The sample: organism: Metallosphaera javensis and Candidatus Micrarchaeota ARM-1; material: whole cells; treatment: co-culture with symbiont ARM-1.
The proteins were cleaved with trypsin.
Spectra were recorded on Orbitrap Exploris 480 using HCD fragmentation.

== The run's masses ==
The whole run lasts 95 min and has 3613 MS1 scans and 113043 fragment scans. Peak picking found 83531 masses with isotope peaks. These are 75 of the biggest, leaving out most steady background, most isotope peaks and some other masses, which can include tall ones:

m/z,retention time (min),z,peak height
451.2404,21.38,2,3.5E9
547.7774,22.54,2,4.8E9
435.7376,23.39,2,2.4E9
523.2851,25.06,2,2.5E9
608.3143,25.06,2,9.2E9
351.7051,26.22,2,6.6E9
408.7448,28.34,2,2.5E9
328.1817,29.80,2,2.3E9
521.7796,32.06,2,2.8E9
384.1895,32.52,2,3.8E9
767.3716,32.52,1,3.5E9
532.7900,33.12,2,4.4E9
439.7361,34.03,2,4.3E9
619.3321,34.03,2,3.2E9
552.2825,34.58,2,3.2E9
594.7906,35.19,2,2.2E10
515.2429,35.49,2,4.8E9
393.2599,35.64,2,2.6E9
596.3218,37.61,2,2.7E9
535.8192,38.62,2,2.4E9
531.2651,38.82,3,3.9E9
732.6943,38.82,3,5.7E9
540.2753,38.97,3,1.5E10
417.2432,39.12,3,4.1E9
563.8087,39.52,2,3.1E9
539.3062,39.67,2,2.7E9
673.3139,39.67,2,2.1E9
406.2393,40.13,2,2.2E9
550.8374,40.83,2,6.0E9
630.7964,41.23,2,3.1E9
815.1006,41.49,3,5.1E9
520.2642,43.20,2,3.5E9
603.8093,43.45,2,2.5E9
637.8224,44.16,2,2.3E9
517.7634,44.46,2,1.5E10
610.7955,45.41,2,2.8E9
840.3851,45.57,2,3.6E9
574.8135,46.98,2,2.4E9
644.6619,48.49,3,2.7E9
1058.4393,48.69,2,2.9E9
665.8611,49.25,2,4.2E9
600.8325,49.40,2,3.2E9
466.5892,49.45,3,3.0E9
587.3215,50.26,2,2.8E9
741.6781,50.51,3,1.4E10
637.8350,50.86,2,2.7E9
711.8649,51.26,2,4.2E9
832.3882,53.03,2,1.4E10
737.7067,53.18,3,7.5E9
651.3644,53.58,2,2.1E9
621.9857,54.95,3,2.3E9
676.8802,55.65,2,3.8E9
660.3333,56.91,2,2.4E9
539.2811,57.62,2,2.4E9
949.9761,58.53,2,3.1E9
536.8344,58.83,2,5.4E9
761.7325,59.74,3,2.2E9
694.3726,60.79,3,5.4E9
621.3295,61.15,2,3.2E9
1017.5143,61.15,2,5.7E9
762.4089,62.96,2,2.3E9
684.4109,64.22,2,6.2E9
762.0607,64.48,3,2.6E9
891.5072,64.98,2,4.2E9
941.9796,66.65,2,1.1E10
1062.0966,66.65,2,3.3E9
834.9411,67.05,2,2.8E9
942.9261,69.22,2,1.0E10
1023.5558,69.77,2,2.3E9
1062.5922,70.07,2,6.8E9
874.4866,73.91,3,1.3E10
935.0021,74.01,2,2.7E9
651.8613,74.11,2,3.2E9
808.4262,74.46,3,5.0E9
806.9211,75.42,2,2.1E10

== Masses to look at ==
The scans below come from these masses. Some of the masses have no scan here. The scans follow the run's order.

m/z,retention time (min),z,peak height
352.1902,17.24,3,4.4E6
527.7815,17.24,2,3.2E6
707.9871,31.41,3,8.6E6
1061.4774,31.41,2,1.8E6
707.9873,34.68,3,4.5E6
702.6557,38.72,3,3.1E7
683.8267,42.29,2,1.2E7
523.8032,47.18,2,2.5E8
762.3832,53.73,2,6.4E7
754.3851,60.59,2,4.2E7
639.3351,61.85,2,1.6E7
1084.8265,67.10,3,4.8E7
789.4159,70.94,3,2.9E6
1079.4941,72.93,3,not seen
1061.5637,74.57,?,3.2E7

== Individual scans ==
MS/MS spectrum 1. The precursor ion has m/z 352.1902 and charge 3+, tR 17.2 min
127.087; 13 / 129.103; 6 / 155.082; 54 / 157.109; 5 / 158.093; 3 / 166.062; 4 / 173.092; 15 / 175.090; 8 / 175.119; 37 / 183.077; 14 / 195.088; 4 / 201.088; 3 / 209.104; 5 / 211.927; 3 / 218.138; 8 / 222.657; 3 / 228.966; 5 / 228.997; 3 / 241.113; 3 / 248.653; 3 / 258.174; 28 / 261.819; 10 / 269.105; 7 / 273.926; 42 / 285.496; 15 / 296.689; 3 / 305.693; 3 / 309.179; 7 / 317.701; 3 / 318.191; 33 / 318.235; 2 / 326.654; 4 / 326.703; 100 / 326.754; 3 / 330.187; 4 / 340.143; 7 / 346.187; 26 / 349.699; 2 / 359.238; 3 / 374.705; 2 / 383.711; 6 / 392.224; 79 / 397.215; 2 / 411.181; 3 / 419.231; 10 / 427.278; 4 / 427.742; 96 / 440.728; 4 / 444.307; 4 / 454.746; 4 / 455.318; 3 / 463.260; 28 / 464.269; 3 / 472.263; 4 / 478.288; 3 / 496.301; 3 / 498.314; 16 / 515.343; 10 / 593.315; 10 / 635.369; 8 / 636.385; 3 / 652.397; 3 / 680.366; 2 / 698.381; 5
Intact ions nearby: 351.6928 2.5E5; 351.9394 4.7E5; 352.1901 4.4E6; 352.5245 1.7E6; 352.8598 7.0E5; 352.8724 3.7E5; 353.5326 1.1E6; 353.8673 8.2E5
Peaks accounted for: 157.11: y1-H2O, 158.09: y1-NH3, 173.09: a2, 175.12: y1, 183.08: b2-H2O, 201.09: b2, 209.10: int. HA, 222.66: y3++, 241.11: int. MH-CO, 258.17: y4++, 261.82: y6+++, 269.11: int. MH, 285.50: y7+++, 318.19: y5-NH3++, 326.70: y5++, 340.14: int. AMH, 346.19: parent-H2O+++, 383.71: y6-NH3++, 392.22: y6++, 411.18: int. AAMH, 419.23: y7-NH3++, 427.28: y3-NH3, 427.74: y7++, 440.73: b8++, 444.31: y3, 454.75: y8-NH3++, 463.26: y8++, 478.29: int. HALR, 498.31: y4-NH3, 515.34: y4, 635.37: y5-NH3, 652.40: y5
Proposed sequence: EAAMHALRR
Confidence in the match: firm
Other contenders: none

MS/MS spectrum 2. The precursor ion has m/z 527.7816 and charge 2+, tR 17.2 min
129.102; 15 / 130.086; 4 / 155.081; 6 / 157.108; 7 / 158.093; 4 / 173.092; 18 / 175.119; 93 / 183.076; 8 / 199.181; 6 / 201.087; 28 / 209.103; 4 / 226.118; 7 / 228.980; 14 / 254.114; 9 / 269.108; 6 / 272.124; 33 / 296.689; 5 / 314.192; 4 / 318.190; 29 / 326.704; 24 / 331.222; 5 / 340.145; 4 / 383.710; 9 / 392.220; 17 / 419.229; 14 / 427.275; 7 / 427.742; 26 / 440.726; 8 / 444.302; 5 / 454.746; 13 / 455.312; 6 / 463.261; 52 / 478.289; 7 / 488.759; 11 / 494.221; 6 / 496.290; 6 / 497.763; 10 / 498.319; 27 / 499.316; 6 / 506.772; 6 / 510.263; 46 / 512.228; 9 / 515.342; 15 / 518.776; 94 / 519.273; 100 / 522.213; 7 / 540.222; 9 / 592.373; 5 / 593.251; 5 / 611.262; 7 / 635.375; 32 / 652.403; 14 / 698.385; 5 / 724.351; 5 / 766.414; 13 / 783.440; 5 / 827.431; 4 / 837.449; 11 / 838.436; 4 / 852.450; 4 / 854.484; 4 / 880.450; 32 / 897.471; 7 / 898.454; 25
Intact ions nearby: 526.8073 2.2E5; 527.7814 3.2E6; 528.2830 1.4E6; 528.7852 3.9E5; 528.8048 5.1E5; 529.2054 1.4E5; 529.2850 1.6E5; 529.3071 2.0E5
The same neutral mass as scan 1, at another charge and at about the same time. Recurring here: that scan's y1, y3, y4, y5, y5++, y6++, y7++ and y8++.
Peaks accounted for: 157.11: y1-H2O, 158.09: y1-NH3, 173.09: a2, 175.12: y1, 183.08: b2-H2O, 201.09: b2, 209.10: int. HA, 254.11: b3-H2O, 269.11: int. MH, 272.12: b3, 314.19: y2-NH3, 318.19: y5-NH3++, 326.70: y5++, 331.22: y2, 340.15: int. AMH, 383.71: y6-NH3++, 392.22: y6++, 419.23: y7-NH3++, 427.28: y3-NH3, 427.74: y7++, 440.73: b8++, 444.30: y3, 454.75: y8-NH3++, 463.26: y8++, 478.29: int. HALR, 498.32: y4-NH3, 512.23: a5, 515.34: y4, 518.78: parent-H2O++, 519.27: parent-NH3++, 522.21: b5-H2O, 540.22: b5, 593.25: b6-H2O, 611.26: b6, 635.38: y5-NH3, 652.40: y5, 724.35: b7, 766.41: y6-NH3, 783.44: y6, 837.45: y7-NH3, 852.45: a8, 854.48: y7, 880.45: b8
Proposed sequence: EAAMHALRR
Confidence in the match: firm
Other contenders: none

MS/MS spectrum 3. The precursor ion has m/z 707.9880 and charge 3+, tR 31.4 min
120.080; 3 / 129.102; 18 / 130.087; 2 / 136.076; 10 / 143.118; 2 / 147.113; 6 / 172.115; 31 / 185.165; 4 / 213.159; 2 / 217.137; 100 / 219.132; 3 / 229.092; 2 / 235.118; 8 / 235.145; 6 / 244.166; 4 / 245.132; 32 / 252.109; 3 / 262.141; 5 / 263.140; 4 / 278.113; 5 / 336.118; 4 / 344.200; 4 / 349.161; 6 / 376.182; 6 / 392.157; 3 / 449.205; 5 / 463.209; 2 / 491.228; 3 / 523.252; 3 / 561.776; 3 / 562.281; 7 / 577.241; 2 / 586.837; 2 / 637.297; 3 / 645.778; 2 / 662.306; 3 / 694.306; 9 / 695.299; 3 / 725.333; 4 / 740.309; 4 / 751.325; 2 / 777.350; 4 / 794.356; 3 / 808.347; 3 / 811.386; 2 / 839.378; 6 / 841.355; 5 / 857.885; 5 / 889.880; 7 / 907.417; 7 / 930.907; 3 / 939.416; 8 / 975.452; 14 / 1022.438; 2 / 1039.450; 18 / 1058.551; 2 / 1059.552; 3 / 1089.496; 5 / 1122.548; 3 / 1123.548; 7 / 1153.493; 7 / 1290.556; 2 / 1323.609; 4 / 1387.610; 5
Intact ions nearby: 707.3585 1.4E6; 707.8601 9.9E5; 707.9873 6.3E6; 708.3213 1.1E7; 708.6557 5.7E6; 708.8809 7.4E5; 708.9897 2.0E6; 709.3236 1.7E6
Peaks accounted for: 120.08: F immonium, 129.10: y1-H2O, 130.09: y1-NH3, 136.08: Y immonium, 147.11: y1, 185.17: int. IV-CO, 213.16: int. IV, 217.14: a2, 229.09: int. NN, 235.12: int. PH, 235.15: int. VY-CO, 245.13: b2, 252.11: int. HN, 262.14: y2, 263.14: int. VY, 278.11: int. YN, 344.20: b3, 349.16: int. NPH, 376.18: y3, 392.16: int. YNN, 491.23: int. VYNN, 523.25: y4, 577.24: y10++, 637.30: y5, 645.78: y11++, 662.31: y12-CH4SO++, 694.31: y12++, 751.33: y13++, 777.35: y7-CH4SO, 808.35: y14++, 841.36: y7, 857.89: y15-CH4SO++, 889.88: y15++, 907.42: y16-CH4SO++, 930.91: b16++, 939.42: y16++, 975.45: y9-CH4SO, 1022.44: y9-NH3, 1039.45: y9, 1089.50: y10-CH4SO, 1153.49: y10, 1290.56: y11, 1323.61: y12-CH4SO, 1387.61: y12
Proposed sequence: MIVYNNPHNPTGM[+15.9949]NFNDK
Confidence in the match: firm
Other contenders: none

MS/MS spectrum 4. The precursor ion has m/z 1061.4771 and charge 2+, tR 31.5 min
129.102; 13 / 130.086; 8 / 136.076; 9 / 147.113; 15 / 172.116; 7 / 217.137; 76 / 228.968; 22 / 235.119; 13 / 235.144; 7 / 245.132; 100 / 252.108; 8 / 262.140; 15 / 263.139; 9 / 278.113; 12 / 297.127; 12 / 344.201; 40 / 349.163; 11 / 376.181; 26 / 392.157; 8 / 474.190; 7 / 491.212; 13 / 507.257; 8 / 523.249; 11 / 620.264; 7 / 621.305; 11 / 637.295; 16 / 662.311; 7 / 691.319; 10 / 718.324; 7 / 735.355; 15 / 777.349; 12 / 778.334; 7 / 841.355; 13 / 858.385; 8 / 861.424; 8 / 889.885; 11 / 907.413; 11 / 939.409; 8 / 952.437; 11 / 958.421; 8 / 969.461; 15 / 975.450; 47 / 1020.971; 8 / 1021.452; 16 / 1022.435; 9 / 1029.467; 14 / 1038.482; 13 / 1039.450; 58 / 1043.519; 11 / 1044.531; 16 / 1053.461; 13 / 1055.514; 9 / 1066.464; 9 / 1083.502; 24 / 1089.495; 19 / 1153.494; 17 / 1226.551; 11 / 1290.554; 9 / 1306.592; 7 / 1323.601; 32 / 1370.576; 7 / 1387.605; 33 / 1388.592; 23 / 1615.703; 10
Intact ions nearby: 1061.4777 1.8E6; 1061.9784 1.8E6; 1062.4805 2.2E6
Same neutral mass as scan 3, in a different charge state and at about the same time. The peaks in common include that scan's y5, y7, y9, y10, y11, y12, y15++ and y16++.
Peaks accounted for: 129.10: y1-H2O, 130.09: y1-NH3, 136.08: Y immonium, 147.11: y1, 217.14: a2, 235.12: int. PH, 235.14: int. VY-CO, 245.13: b2, 252.11: int. HN, 262.14: y2, 263.14: int. VY, 278.11: int. YN, 344.20: b3, 349.16: int. NPH, 376.18: y3, 392.16: int. YNN, 507.26: b4, 523.25: y4, 620.26: y5-NH3, 621.31: b5, 637.30: y5, 718.32: b6-NH3, 735.36: b6, 777.35: y7-CH4SO, 841.36: y7, 889.89: y15++, 907.41: y16-CH4SO++, 939.41: y16++, 952.44: b8-NH3, 969.46: b8, 975.45: y9-CH4SO, 1021.45: y9-H2O, 1022.44: y9-NH3, 1039.45: y9, 1055.51: a9, 1066.46: b9-NH3, 1083.50: b9, 1089.50: y10-CH4SO, 1153.49: y10, 1226.55: y11-CH4SO, 1290.55: y11, 1323.60: y12-CH4SO, 1370.58: y12-NH3, 1387.61: y12, 1615.70: y14
Proposed sequence: MIVYNNPHNPTGM[+15.9949]NFNDK
Confidence in the match: firm
Other contenders: none

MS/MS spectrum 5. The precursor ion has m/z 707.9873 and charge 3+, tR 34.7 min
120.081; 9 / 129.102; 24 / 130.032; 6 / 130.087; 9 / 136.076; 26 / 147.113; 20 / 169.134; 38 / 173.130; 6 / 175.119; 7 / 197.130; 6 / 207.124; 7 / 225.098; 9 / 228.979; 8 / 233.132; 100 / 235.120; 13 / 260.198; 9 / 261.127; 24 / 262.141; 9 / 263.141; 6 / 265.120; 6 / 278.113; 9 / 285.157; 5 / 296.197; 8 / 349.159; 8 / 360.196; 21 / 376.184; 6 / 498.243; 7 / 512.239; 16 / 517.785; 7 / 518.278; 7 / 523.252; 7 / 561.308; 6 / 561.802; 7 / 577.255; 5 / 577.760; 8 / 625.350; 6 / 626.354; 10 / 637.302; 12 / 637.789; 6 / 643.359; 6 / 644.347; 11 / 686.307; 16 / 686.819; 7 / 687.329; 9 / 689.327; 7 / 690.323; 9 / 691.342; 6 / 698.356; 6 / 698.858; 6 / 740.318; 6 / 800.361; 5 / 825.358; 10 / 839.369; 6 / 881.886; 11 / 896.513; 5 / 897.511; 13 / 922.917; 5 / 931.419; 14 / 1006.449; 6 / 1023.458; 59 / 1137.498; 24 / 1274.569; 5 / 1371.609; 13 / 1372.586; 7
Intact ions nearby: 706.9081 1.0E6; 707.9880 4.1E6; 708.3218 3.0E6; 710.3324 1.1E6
Same neutral mass as scan 4, at another charge, but 3 min later. A modification may sit on another residue here, which would move the fragments between the two sites. Shared peaks include that scan's y1, y2 and y3.
Peaks accounted for: 120.08: F immonium, 129.10: y1-H2O, 130.09: y1-NH3, 136.08: Y immonium, 147.11: y1, 197.13: b2-CH4SO, 207.12: int. PH-CO, 233.13: a2, 235.12: int. PH, 261.13: b2, 262.14: y2, 263.14: int. VY, 278.11: int. YN, 296.20: b3-CH4SO, 360.20: b3, 376.18: y3, 512.24: y9++, 523.25: b4, 637.30: b5, 637.79: y11++, 686.31: y12++, 800.36: b14++, 825.36: y7, 881.89: y15++, 922.92: y16-NH3++, 931.42: y16++, 1006.45: y9-NH3, 1023.46: y9, 1137.50: y10, 1274.57: y11, 1371.61: y12
Proposed sequence: M[+15.9949]IVYNNPHNPTGMNFNDK
Confidence in the match: firm
Other contenders: none

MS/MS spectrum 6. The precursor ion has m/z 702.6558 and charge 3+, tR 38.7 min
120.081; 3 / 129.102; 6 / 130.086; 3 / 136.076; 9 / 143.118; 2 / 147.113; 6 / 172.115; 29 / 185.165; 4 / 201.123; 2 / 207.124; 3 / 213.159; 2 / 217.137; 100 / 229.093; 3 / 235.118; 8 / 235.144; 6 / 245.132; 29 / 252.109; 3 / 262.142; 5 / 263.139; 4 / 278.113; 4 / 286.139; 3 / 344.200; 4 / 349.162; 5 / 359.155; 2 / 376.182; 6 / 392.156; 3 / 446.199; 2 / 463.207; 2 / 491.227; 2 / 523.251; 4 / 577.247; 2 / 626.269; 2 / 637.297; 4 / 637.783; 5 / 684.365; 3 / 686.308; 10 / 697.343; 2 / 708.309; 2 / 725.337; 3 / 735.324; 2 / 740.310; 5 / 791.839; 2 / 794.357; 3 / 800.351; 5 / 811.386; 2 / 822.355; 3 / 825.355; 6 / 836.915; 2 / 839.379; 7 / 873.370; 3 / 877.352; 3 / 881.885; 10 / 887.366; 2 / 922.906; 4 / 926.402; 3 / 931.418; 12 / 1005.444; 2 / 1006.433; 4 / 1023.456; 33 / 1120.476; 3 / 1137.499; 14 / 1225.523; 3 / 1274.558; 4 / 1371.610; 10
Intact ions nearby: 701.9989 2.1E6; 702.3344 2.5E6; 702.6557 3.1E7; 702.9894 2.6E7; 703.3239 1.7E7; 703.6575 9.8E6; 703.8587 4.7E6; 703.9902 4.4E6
Relative to scan 4, this peptide measures about 15.99 Da lighter. Recurring here: scan 4's b2, b3, y1, y2, y3, y4 and y5. Moved by the same mass: that scan's y7 to 825.36, y9 to 1023.46, y10 to 1137.50, y11 to 1274.56, y12 to 1371.61.
Peaks accounted for: 120.08: F immonium, 129.10: y1-H2O, 130.09: y1-NH3, 136.08: Y immonium, 147.11: y1, 185.17: int. IV-CO, 207.12: int. PH-CO, 213.16: int. IV, 217.14: a2, 229.09: int. NN, 235.12: int. PH, 235.14: int. VY-CO, 245.13: b2, 252.11: int. HN, 262.14: y2, 263.14: int. VY, 278.11: int. YN, 344.20: b3, 349.16: int. NPH, 359.16: y3-NH3, 376.18: y3, 392.16: int. YNN, 463.21: int. NNPH, 491.23: int. VYNN, 523.25: y4, 637.30: y5, 637.78: y11++, 686.31: y12++, 791.84: y14-NH3++, 800.35: y14++, 825.36: y7, 873.37: y15-NH3++, 881.89: y15++, 922.91: b16++, 926.40: y8, 931.42: y16++, 1005.44: y9-H2O, 1006.43: y9-NH3, 1023.46: y9, 1120.48: y10-NH3, 1137.50: y10, 1274.56: y11, 1371.61: y12
Proposed sequence: MIVYNNPHNPTGMNFNDK
Confidence in the match: firm
Other contenders: none

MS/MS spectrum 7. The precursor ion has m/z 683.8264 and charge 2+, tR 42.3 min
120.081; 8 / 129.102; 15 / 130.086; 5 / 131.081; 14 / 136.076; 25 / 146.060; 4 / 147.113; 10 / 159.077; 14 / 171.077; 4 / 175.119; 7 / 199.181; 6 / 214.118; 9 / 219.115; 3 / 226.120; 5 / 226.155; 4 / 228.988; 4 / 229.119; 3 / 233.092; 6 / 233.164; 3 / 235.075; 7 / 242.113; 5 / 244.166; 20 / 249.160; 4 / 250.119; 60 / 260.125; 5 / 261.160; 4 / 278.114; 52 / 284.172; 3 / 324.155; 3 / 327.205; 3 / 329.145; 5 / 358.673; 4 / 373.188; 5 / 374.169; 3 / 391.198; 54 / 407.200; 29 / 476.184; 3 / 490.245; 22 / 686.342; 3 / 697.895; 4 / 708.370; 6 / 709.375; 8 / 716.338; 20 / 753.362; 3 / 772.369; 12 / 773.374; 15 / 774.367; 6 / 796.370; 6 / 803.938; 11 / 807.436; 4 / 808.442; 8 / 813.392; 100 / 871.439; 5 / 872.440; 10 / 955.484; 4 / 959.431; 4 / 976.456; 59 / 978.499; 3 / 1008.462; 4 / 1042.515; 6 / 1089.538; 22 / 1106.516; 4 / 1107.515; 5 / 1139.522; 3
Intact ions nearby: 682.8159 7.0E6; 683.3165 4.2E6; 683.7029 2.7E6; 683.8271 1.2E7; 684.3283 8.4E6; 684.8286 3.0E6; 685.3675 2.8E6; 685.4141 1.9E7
Peaks accounted for: 136.08: Y immonium, 175.12: y1, 250.12: a2, 278.11: b2, 324.16: int. PPE, 358.67: y6++, 373.19: b3-H2O, 374.17: b3-NH3, 391.20: b3, 407.20: y7++, 490.25: y4, 716.34: y6, 796.37: y7-NH3, 813.39: y7, 959.43: y8-NH3, 976.46: y8, 1089.54: y9
Proposed sequence: NYIYPPEPSMR
Confidence in the match: good
Other contenders: none

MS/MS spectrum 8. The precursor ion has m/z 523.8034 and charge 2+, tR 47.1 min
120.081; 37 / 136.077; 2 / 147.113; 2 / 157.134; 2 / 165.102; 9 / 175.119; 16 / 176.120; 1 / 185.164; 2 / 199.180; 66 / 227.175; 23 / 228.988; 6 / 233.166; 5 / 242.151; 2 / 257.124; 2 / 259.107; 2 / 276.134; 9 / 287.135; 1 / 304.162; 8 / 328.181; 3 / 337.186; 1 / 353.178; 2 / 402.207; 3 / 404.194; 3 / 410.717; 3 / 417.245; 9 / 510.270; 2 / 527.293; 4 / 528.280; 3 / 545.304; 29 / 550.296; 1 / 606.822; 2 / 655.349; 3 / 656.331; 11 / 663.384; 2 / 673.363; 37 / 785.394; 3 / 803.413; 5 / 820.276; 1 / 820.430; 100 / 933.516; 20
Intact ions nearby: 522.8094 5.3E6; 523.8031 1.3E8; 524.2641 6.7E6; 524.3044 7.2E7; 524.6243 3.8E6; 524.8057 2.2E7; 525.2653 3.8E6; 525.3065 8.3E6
Peaks accounted for: 120.08: F immonium, 175.12: y1, 199.18: a2, 227.18: b2, 242.15: int. QL, 257.12: int. QQ, 276.13: int. FQ, 287.14: y2-NH3, 304.16: y2, 328.18: y5-H2O++, 337.19: y5++, 402.21: y6-NH3++, 404.19: int. FQQ, 410.72: y6++, 417.25: y3, 527.29: y4-H2O, 528.28: y4-NH3, 545.30: y4, 655.35: y5-H2O, 656.33: y5-NH3, 673.36: y5, 820.43: y6, 933.52: y7
Proposed sequence: LIFQQLER
Confidence in the match: firm
Other contenders: none

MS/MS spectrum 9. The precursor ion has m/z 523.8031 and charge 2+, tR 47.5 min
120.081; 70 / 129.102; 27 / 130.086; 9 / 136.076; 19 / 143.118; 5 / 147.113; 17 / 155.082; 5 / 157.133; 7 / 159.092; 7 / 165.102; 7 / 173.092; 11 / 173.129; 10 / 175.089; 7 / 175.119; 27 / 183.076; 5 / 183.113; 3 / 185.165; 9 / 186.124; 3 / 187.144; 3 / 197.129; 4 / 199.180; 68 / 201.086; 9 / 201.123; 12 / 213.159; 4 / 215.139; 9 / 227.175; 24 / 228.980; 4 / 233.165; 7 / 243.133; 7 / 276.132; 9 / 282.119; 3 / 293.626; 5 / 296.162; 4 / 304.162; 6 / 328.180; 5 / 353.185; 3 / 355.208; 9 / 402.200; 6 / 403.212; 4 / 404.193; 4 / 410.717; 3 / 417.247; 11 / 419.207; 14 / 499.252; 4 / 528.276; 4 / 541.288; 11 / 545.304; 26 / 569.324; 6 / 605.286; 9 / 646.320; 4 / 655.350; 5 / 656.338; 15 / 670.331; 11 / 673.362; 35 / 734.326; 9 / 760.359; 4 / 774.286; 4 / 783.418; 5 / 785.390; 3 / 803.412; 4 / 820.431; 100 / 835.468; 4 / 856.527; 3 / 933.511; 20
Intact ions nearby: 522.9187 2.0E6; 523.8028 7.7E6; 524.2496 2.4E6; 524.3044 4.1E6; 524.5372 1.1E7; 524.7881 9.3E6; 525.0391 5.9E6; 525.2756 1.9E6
The same precursor as scan 8 and at about the same time. Shared peaks include that scan's y1, y2, y3, y4, y5, y6, y6++ and y7.
Peaks accounted for: 120.08: F immonium, 175.12: y1, 199.18: a2, 215.14: int. LE-CO, 227.18: b2, 243.13: int. LE, 276.13: int. FQ, 304.16: y2, 328.18: y5-H2O++, 404.19: int. FQQ, 410.72: y6++, 417.25: y3, 528.28: y4-NH3, 545.30: y4, 655.35: y5-H2O, 656.34: y5-NH3, 673.36: y5, 803.41: y6-NH3, 820.43: y6, 933.51: y7
Proposed sequence: LIFQQLER
Confidence in the match: firm
Other contenders: none
Likely interfering peptide: KGESPFNVVSGHLQAVGAGIK, 4+, precursor 524.54. Ions: 147.11: y1, 186.12: b2, 402.20: b4, 499.25: b5, 646.32: b6, 760.36: b7, 856.53: y9

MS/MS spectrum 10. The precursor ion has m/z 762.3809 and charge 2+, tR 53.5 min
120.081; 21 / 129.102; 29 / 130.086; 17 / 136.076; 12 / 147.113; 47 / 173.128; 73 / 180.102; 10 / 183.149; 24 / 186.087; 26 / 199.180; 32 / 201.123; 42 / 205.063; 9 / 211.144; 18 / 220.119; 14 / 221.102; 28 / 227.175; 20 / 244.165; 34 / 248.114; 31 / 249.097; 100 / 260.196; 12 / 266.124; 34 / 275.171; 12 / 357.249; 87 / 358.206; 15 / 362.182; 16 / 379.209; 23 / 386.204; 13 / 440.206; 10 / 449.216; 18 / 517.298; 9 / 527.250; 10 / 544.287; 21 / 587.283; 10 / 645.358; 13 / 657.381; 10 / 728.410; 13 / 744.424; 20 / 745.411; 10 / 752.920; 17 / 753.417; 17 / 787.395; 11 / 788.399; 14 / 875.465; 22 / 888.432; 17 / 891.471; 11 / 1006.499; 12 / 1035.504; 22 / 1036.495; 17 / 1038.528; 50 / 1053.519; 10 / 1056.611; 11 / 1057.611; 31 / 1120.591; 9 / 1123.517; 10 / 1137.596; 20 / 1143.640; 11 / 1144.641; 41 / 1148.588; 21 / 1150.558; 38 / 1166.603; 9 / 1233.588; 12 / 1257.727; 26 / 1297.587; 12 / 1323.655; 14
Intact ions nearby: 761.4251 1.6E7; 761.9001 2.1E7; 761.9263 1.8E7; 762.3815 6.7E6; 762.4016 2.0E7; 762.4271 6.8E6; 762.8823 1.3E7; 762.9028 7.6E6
Peaks accounted for: 129.10: y1-H2O, 130.09: y1-NH3, 136.08: Y immonium, 147.11: y1, 199.18: a2, 227.18: b2, 244.17: y2, 358.21: y3, 544.29: y4, 728.41: y6, 891.47: y7, 1006.50: y8, 1150.56: y10, 1233.59: y11-CH4SO, 1297.59: y11
Proposed sequence: ILM[+15.9949]GSDYAIWNPK
Confidence in the match: firm
Other contenders: none

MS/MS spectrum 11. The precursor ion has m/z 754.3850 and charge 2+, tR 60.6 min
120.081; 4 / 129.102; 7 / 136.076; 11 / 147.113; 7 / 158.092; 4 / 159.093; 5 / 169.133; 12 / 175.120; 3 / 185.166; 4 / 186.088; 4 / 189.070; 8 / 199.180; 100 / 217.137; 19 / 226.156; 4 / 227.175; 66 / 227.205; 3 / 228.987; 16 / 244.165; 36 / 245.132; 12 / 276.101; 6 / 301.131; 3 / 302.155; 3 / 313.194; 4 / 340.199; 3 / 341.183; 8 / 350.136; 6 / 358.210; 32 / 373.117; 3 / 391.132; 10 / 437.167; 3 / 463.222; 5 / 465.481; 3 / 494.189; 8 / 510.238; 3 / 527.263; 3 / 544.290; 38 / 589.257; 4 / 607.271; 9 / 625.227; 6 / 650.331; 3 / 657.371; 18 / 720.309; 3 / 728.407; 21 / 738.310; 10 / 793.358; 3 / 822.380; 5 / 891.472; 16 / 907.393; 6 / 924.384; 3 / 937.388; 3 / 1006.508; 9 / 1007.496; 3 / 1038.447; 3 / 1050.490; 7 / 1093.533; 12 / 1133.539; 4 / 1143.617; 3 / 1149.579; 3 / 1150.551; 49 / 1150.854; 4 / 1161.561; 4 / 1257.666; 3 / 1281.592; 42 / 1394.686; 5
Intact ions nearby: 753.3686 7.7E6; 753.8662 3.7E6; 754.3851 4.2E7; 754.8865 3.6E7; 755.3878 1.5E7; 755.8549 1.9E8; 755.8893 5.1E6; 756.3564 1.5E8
Relative to scan 10, this peptide measures about 15.99 Da lighter. The peaks in common include that scan's b2, y1, y2, y4, y6, y7 and y8. Moved by the same mass: scan 10's y11 to 1281.59.
Peaks accounted for: 129.10: y1-H2O, 136.08: Y immonium, 147.11: y1, 159.09: W immonium, 189.07: int. MG, 199.18: a2, 217.14: int. LM-CO, 226.16: y2-H2O, 227.18: b2, 244.17: y2, 245.13: int. LM, 276.10: int. MGS, 301.13: int. WN, 302.16: int. LMG, 340.20: y3-H2O, 341.18: y3-NH3, 350.14: int. DYA, 437.17: int. SDYA, 463.22: int. DYAI, 527.26: y4-NH3, 544.29: y4, 657.37: y5, 728.41: y6, 891.47: y7, 1006.51: y8, 1093.53: y9, 1150.55: b10, 1281.59: y11, 1394.69: y12
Proposed sequence: ILMGSDYAIWNPK
Confidence in the match: firm
Other contenders: none

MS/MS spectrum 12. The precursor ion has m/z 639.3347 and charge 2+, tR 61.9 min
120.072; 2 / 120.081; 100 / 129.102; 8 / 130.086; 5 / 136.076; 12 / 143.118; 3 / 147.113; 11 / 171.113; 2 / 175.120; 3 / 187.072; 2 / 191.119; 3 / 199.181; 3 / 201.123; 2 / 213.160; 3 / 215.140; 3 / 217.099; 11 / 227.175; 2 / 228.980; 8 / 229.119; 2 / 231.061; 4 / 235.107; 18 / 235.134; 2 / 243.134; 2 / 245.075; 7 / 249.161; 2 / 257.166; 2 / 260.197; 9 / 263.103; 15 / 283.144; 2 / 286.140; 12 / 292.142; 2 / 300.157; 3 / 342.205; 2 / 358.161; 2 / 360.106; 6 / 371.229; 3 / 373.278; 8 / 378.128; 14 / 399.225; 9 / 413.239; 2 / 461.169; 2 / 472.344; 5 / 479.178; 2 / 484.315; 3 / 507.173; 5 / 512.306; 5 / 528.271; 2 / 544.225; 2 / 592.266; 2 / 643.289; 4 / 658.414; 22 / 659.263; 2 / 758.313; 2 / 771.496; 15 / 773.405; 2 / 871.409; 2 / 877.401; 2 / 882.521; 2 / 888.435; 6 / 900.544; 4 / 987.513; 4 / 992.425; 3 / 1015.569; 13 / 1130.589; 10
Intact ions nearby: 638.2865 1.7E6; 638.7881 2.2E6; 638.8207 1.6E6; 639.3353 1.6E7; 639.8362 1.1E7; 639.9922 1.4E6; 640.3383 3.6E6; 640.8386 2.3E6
Peaks accounted for: 120.08: F immonium, 129.10: y1-H2O, 130.09: y1-NH3, 143.12: int. LG-CO, 147.11: y1, 171.11: int. LG, 187.07: int. GE, 199.18: int. LI-CO, 201.12: int. EV-CO, 213.16: int. VL, 215.14: int. EL-CO, 227.18: int. LI, 229.12: int. EV, 231.06: int. DD, 235.11: a2, 243.13: int. EL, 245.08: int. DE, 260.20: y2, 263.10: b2, 286.14: int. GEV, 300.16: int. ELG, 342.21: int. EVL, 358.16: int. DEL, 360.11: int. DDE, 373.28: y3, 378.13: b3, 399.23: int. LGEV, 472.34: y4, 479.18: a4, 507.17: b4, 658.41: y6, 659.26: b6-H2O, 771.50: y7, 882.52: y8-H2O, 900.54: y8, 1015.57: y9, 1130.59: y10
Proposed sequence: FDDELGEVLIK
Confidence in the match: firm
Other contenders: none

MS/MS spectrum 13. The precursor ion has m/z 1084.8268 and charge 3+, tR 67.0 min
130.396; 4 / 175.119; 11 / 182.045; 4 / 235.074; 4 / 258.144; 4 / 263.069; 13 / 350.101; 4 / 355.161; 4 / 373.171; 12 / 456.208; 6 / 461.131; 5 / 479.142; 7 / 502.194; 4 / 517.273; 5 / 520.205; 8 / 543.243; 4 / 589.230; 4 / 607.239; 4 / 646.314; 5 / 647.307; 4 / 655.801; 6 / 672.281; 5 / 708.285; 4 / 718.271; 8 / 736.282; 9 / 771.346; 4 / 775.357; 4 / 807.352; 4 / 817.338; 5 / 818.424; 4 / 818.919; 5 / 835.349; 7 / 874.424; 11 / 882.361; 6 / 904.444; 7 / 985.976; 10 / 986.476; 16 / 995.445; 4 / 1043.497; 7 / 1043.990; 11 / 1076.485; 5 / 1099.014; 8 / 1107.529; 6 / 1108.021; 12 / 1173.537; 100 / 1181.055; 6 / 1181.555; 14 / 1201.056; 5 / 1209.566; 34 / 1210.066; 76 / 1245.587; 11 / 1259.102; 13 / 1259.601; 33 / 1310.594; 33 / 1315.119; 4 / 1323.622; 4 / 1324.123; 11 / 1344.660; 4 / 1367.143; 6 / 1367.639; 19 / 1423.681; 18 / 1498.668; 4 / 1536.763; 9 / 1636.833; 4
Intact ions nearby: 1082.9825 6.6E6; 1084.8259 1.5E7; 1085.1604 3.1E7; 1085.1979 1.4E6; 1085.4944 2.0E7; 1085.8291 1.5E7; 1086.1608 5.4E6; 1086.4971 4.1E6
Peaks accounted for: 175.12: y1, 235.07: int. M[+15.9949]S, 263.07: int. DM[+15.9949], 350.10: int. DM[+15.9949]S, 479.14: int. DM[+15.9949]SE, 517.27: y4, 646.31: y5, 655.80: y11++, 771.35: b8-CH4SO, 775.36: y6, 807.35: a8, 817.34: b8-H2O, 818.42: y14++, 818.92: y14++ M+1, 835.35: b8, 874.42: y7, 904.44: y16++, 985.98: y17++, 986.48: y17++ M+1, 1043.50: y18++, 1043.99: y18++ M+1, 1076.49: y9, 1099.01: y19-NH3++, 1173.54: y10, 1181.06: y20++, 1181.56: y20++ M+1, 1201.06: y21-NH3++, 1209.57: y21++, 1210.07: y21++ M+1, 1310.59: y11, 1423.68: y12, 1536.76: y13
Proposed sequence: SGVDM[+15.9949]SEIGFQDYGDVILHPSDVEENVER
Confidence in the match: firm
Other contenders: none

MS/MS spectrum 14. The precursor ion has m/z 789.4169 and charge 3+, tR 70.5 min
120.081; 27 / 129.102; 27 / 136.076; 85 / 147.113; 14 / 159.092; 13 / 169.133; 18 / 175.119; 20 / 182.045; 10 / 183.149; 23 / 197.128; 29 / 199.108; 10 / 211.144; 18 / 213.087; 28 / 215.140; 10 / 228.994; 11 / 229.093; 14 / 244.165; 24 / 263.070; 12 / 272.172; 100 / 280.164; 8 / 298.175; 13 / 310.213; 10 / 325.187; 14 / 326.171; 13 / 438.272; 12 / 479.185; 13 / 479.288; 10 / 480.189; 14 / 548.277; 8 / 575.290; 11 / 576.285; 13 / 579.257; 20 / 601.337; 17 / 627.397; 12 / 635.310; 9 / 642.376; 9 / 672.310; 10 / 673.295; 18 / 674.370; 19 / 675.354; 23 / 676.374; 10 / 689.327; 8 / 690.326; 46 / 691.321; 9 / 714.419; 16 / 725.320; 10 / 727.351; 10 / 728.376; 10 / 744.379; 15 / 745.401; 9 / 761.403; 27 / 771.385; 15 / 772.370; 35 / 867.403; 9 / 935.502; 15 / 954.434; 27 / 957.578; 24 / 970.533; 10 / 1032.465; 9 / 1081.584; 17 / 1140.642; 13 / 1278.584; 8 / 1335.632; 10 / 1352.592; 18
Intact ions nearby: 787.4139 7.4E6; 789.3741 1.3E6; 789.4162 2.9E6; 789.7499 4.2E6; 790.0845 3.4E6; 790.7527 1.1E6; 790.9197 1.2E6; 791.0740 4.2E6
Peaks accounted for: 129.10: y1-H2O, 136.08: Y immonium, 147.11: y1, 244.17: y2, 479.29: y8++, 957.58: y8, 1032.47: b8
Proposed sequence: GKVYEYEYYTLPLNLYIPK
Confidence in the match: tentative
Other contenders: none

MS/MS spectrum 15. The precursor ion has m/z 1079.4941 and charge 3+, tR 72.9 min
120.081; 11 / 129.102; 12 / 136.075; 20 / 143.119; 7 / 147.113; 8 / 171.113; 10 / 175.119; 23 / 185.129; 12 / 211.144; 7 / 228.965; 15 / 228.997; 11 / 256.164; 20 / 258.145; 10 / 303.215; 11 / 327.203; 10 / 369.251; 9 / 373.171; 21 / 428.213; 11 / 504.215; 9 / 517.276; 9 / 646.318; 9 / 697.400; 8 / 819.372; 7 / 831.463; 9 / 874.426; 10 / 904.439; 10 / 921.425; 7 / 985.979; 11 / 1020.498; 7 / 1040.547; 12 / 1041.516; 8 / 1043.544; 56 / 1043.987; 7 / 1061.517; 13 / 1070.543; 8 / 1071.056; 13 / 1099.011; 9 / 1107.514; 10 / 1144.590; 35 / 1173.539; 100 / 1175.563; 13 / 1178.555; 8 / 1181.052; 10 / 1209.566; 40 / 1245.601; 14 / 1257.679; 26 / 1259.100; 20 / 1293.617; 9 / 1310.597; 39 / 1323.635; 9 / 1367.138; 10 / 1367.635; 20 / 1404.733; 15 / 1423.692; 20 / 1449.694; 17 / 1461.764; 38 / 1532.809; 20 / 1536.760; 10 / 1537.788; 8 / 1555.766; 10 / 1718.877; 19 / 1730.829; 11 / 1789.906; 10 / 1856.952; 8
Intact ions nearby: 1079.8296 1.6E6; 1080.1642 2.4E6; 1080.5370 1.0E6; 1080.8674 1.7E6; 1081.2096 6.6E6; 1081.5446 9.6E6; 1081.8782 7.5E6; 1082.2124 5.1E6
Compared with scan 13, the neutral mass is about 16.00 Da lighter. Recurring here: that scan's y10, y11, y12, y13, y16++, y17++, y20++ and y21++.
Peaks accounted for: 120.08: F immonium, 136.08: Y immonium, 175.12: y1, 517.28: y4, 646.32: y5, 874.43: y7, 904.44: y16++, 985.98: y17++, 1099.01: y19-NH3++, 1107.51: y19++, 1173.54: y10, 1181.05: y20++, 1209.57: y21++, 1310.60: y11, 1423.69: y12, 1536.76: y13
Proposed sequence: SGVDMSEIGFQDYGDVILHPSDVEENVER
Confidence in the match: good
Other contenders: none

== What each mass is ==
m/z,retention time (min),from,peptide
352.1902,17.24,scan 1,EAAMHALRR
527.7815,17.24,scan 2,EAAMHALRR
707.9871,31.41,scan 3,MIVYNNPHNPTGM[+15.9949]NFNDK
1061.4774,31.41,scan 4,MIVYNNPHNPTGM[+15.9949]NFNDK
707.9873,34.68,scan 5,M[+15.9949]IVYNNPHNPTGMNFNDK
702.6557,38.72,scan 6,MIVYNNPHNPTGMNFNDK
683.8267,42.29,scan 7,NYIYPPEPSMR
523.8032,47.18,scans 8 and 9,LIFQQLER
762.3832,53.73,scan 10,ILM[+15.9949]GSDYAIWNPK
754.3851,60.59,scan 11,ILMGSDYAIWNPK
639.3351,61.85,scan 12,FDDELGEVLIK
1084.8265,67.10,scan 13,SGVDM[+15.9949]SEIGFQDYGDVILHPSDVEENVER
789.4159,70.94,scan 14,GKVYEYEYYTLPLNLYIPK (uncertain)
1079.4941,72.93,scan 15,SGVDMSEIGFQDYGDVILHPSDVEENVER
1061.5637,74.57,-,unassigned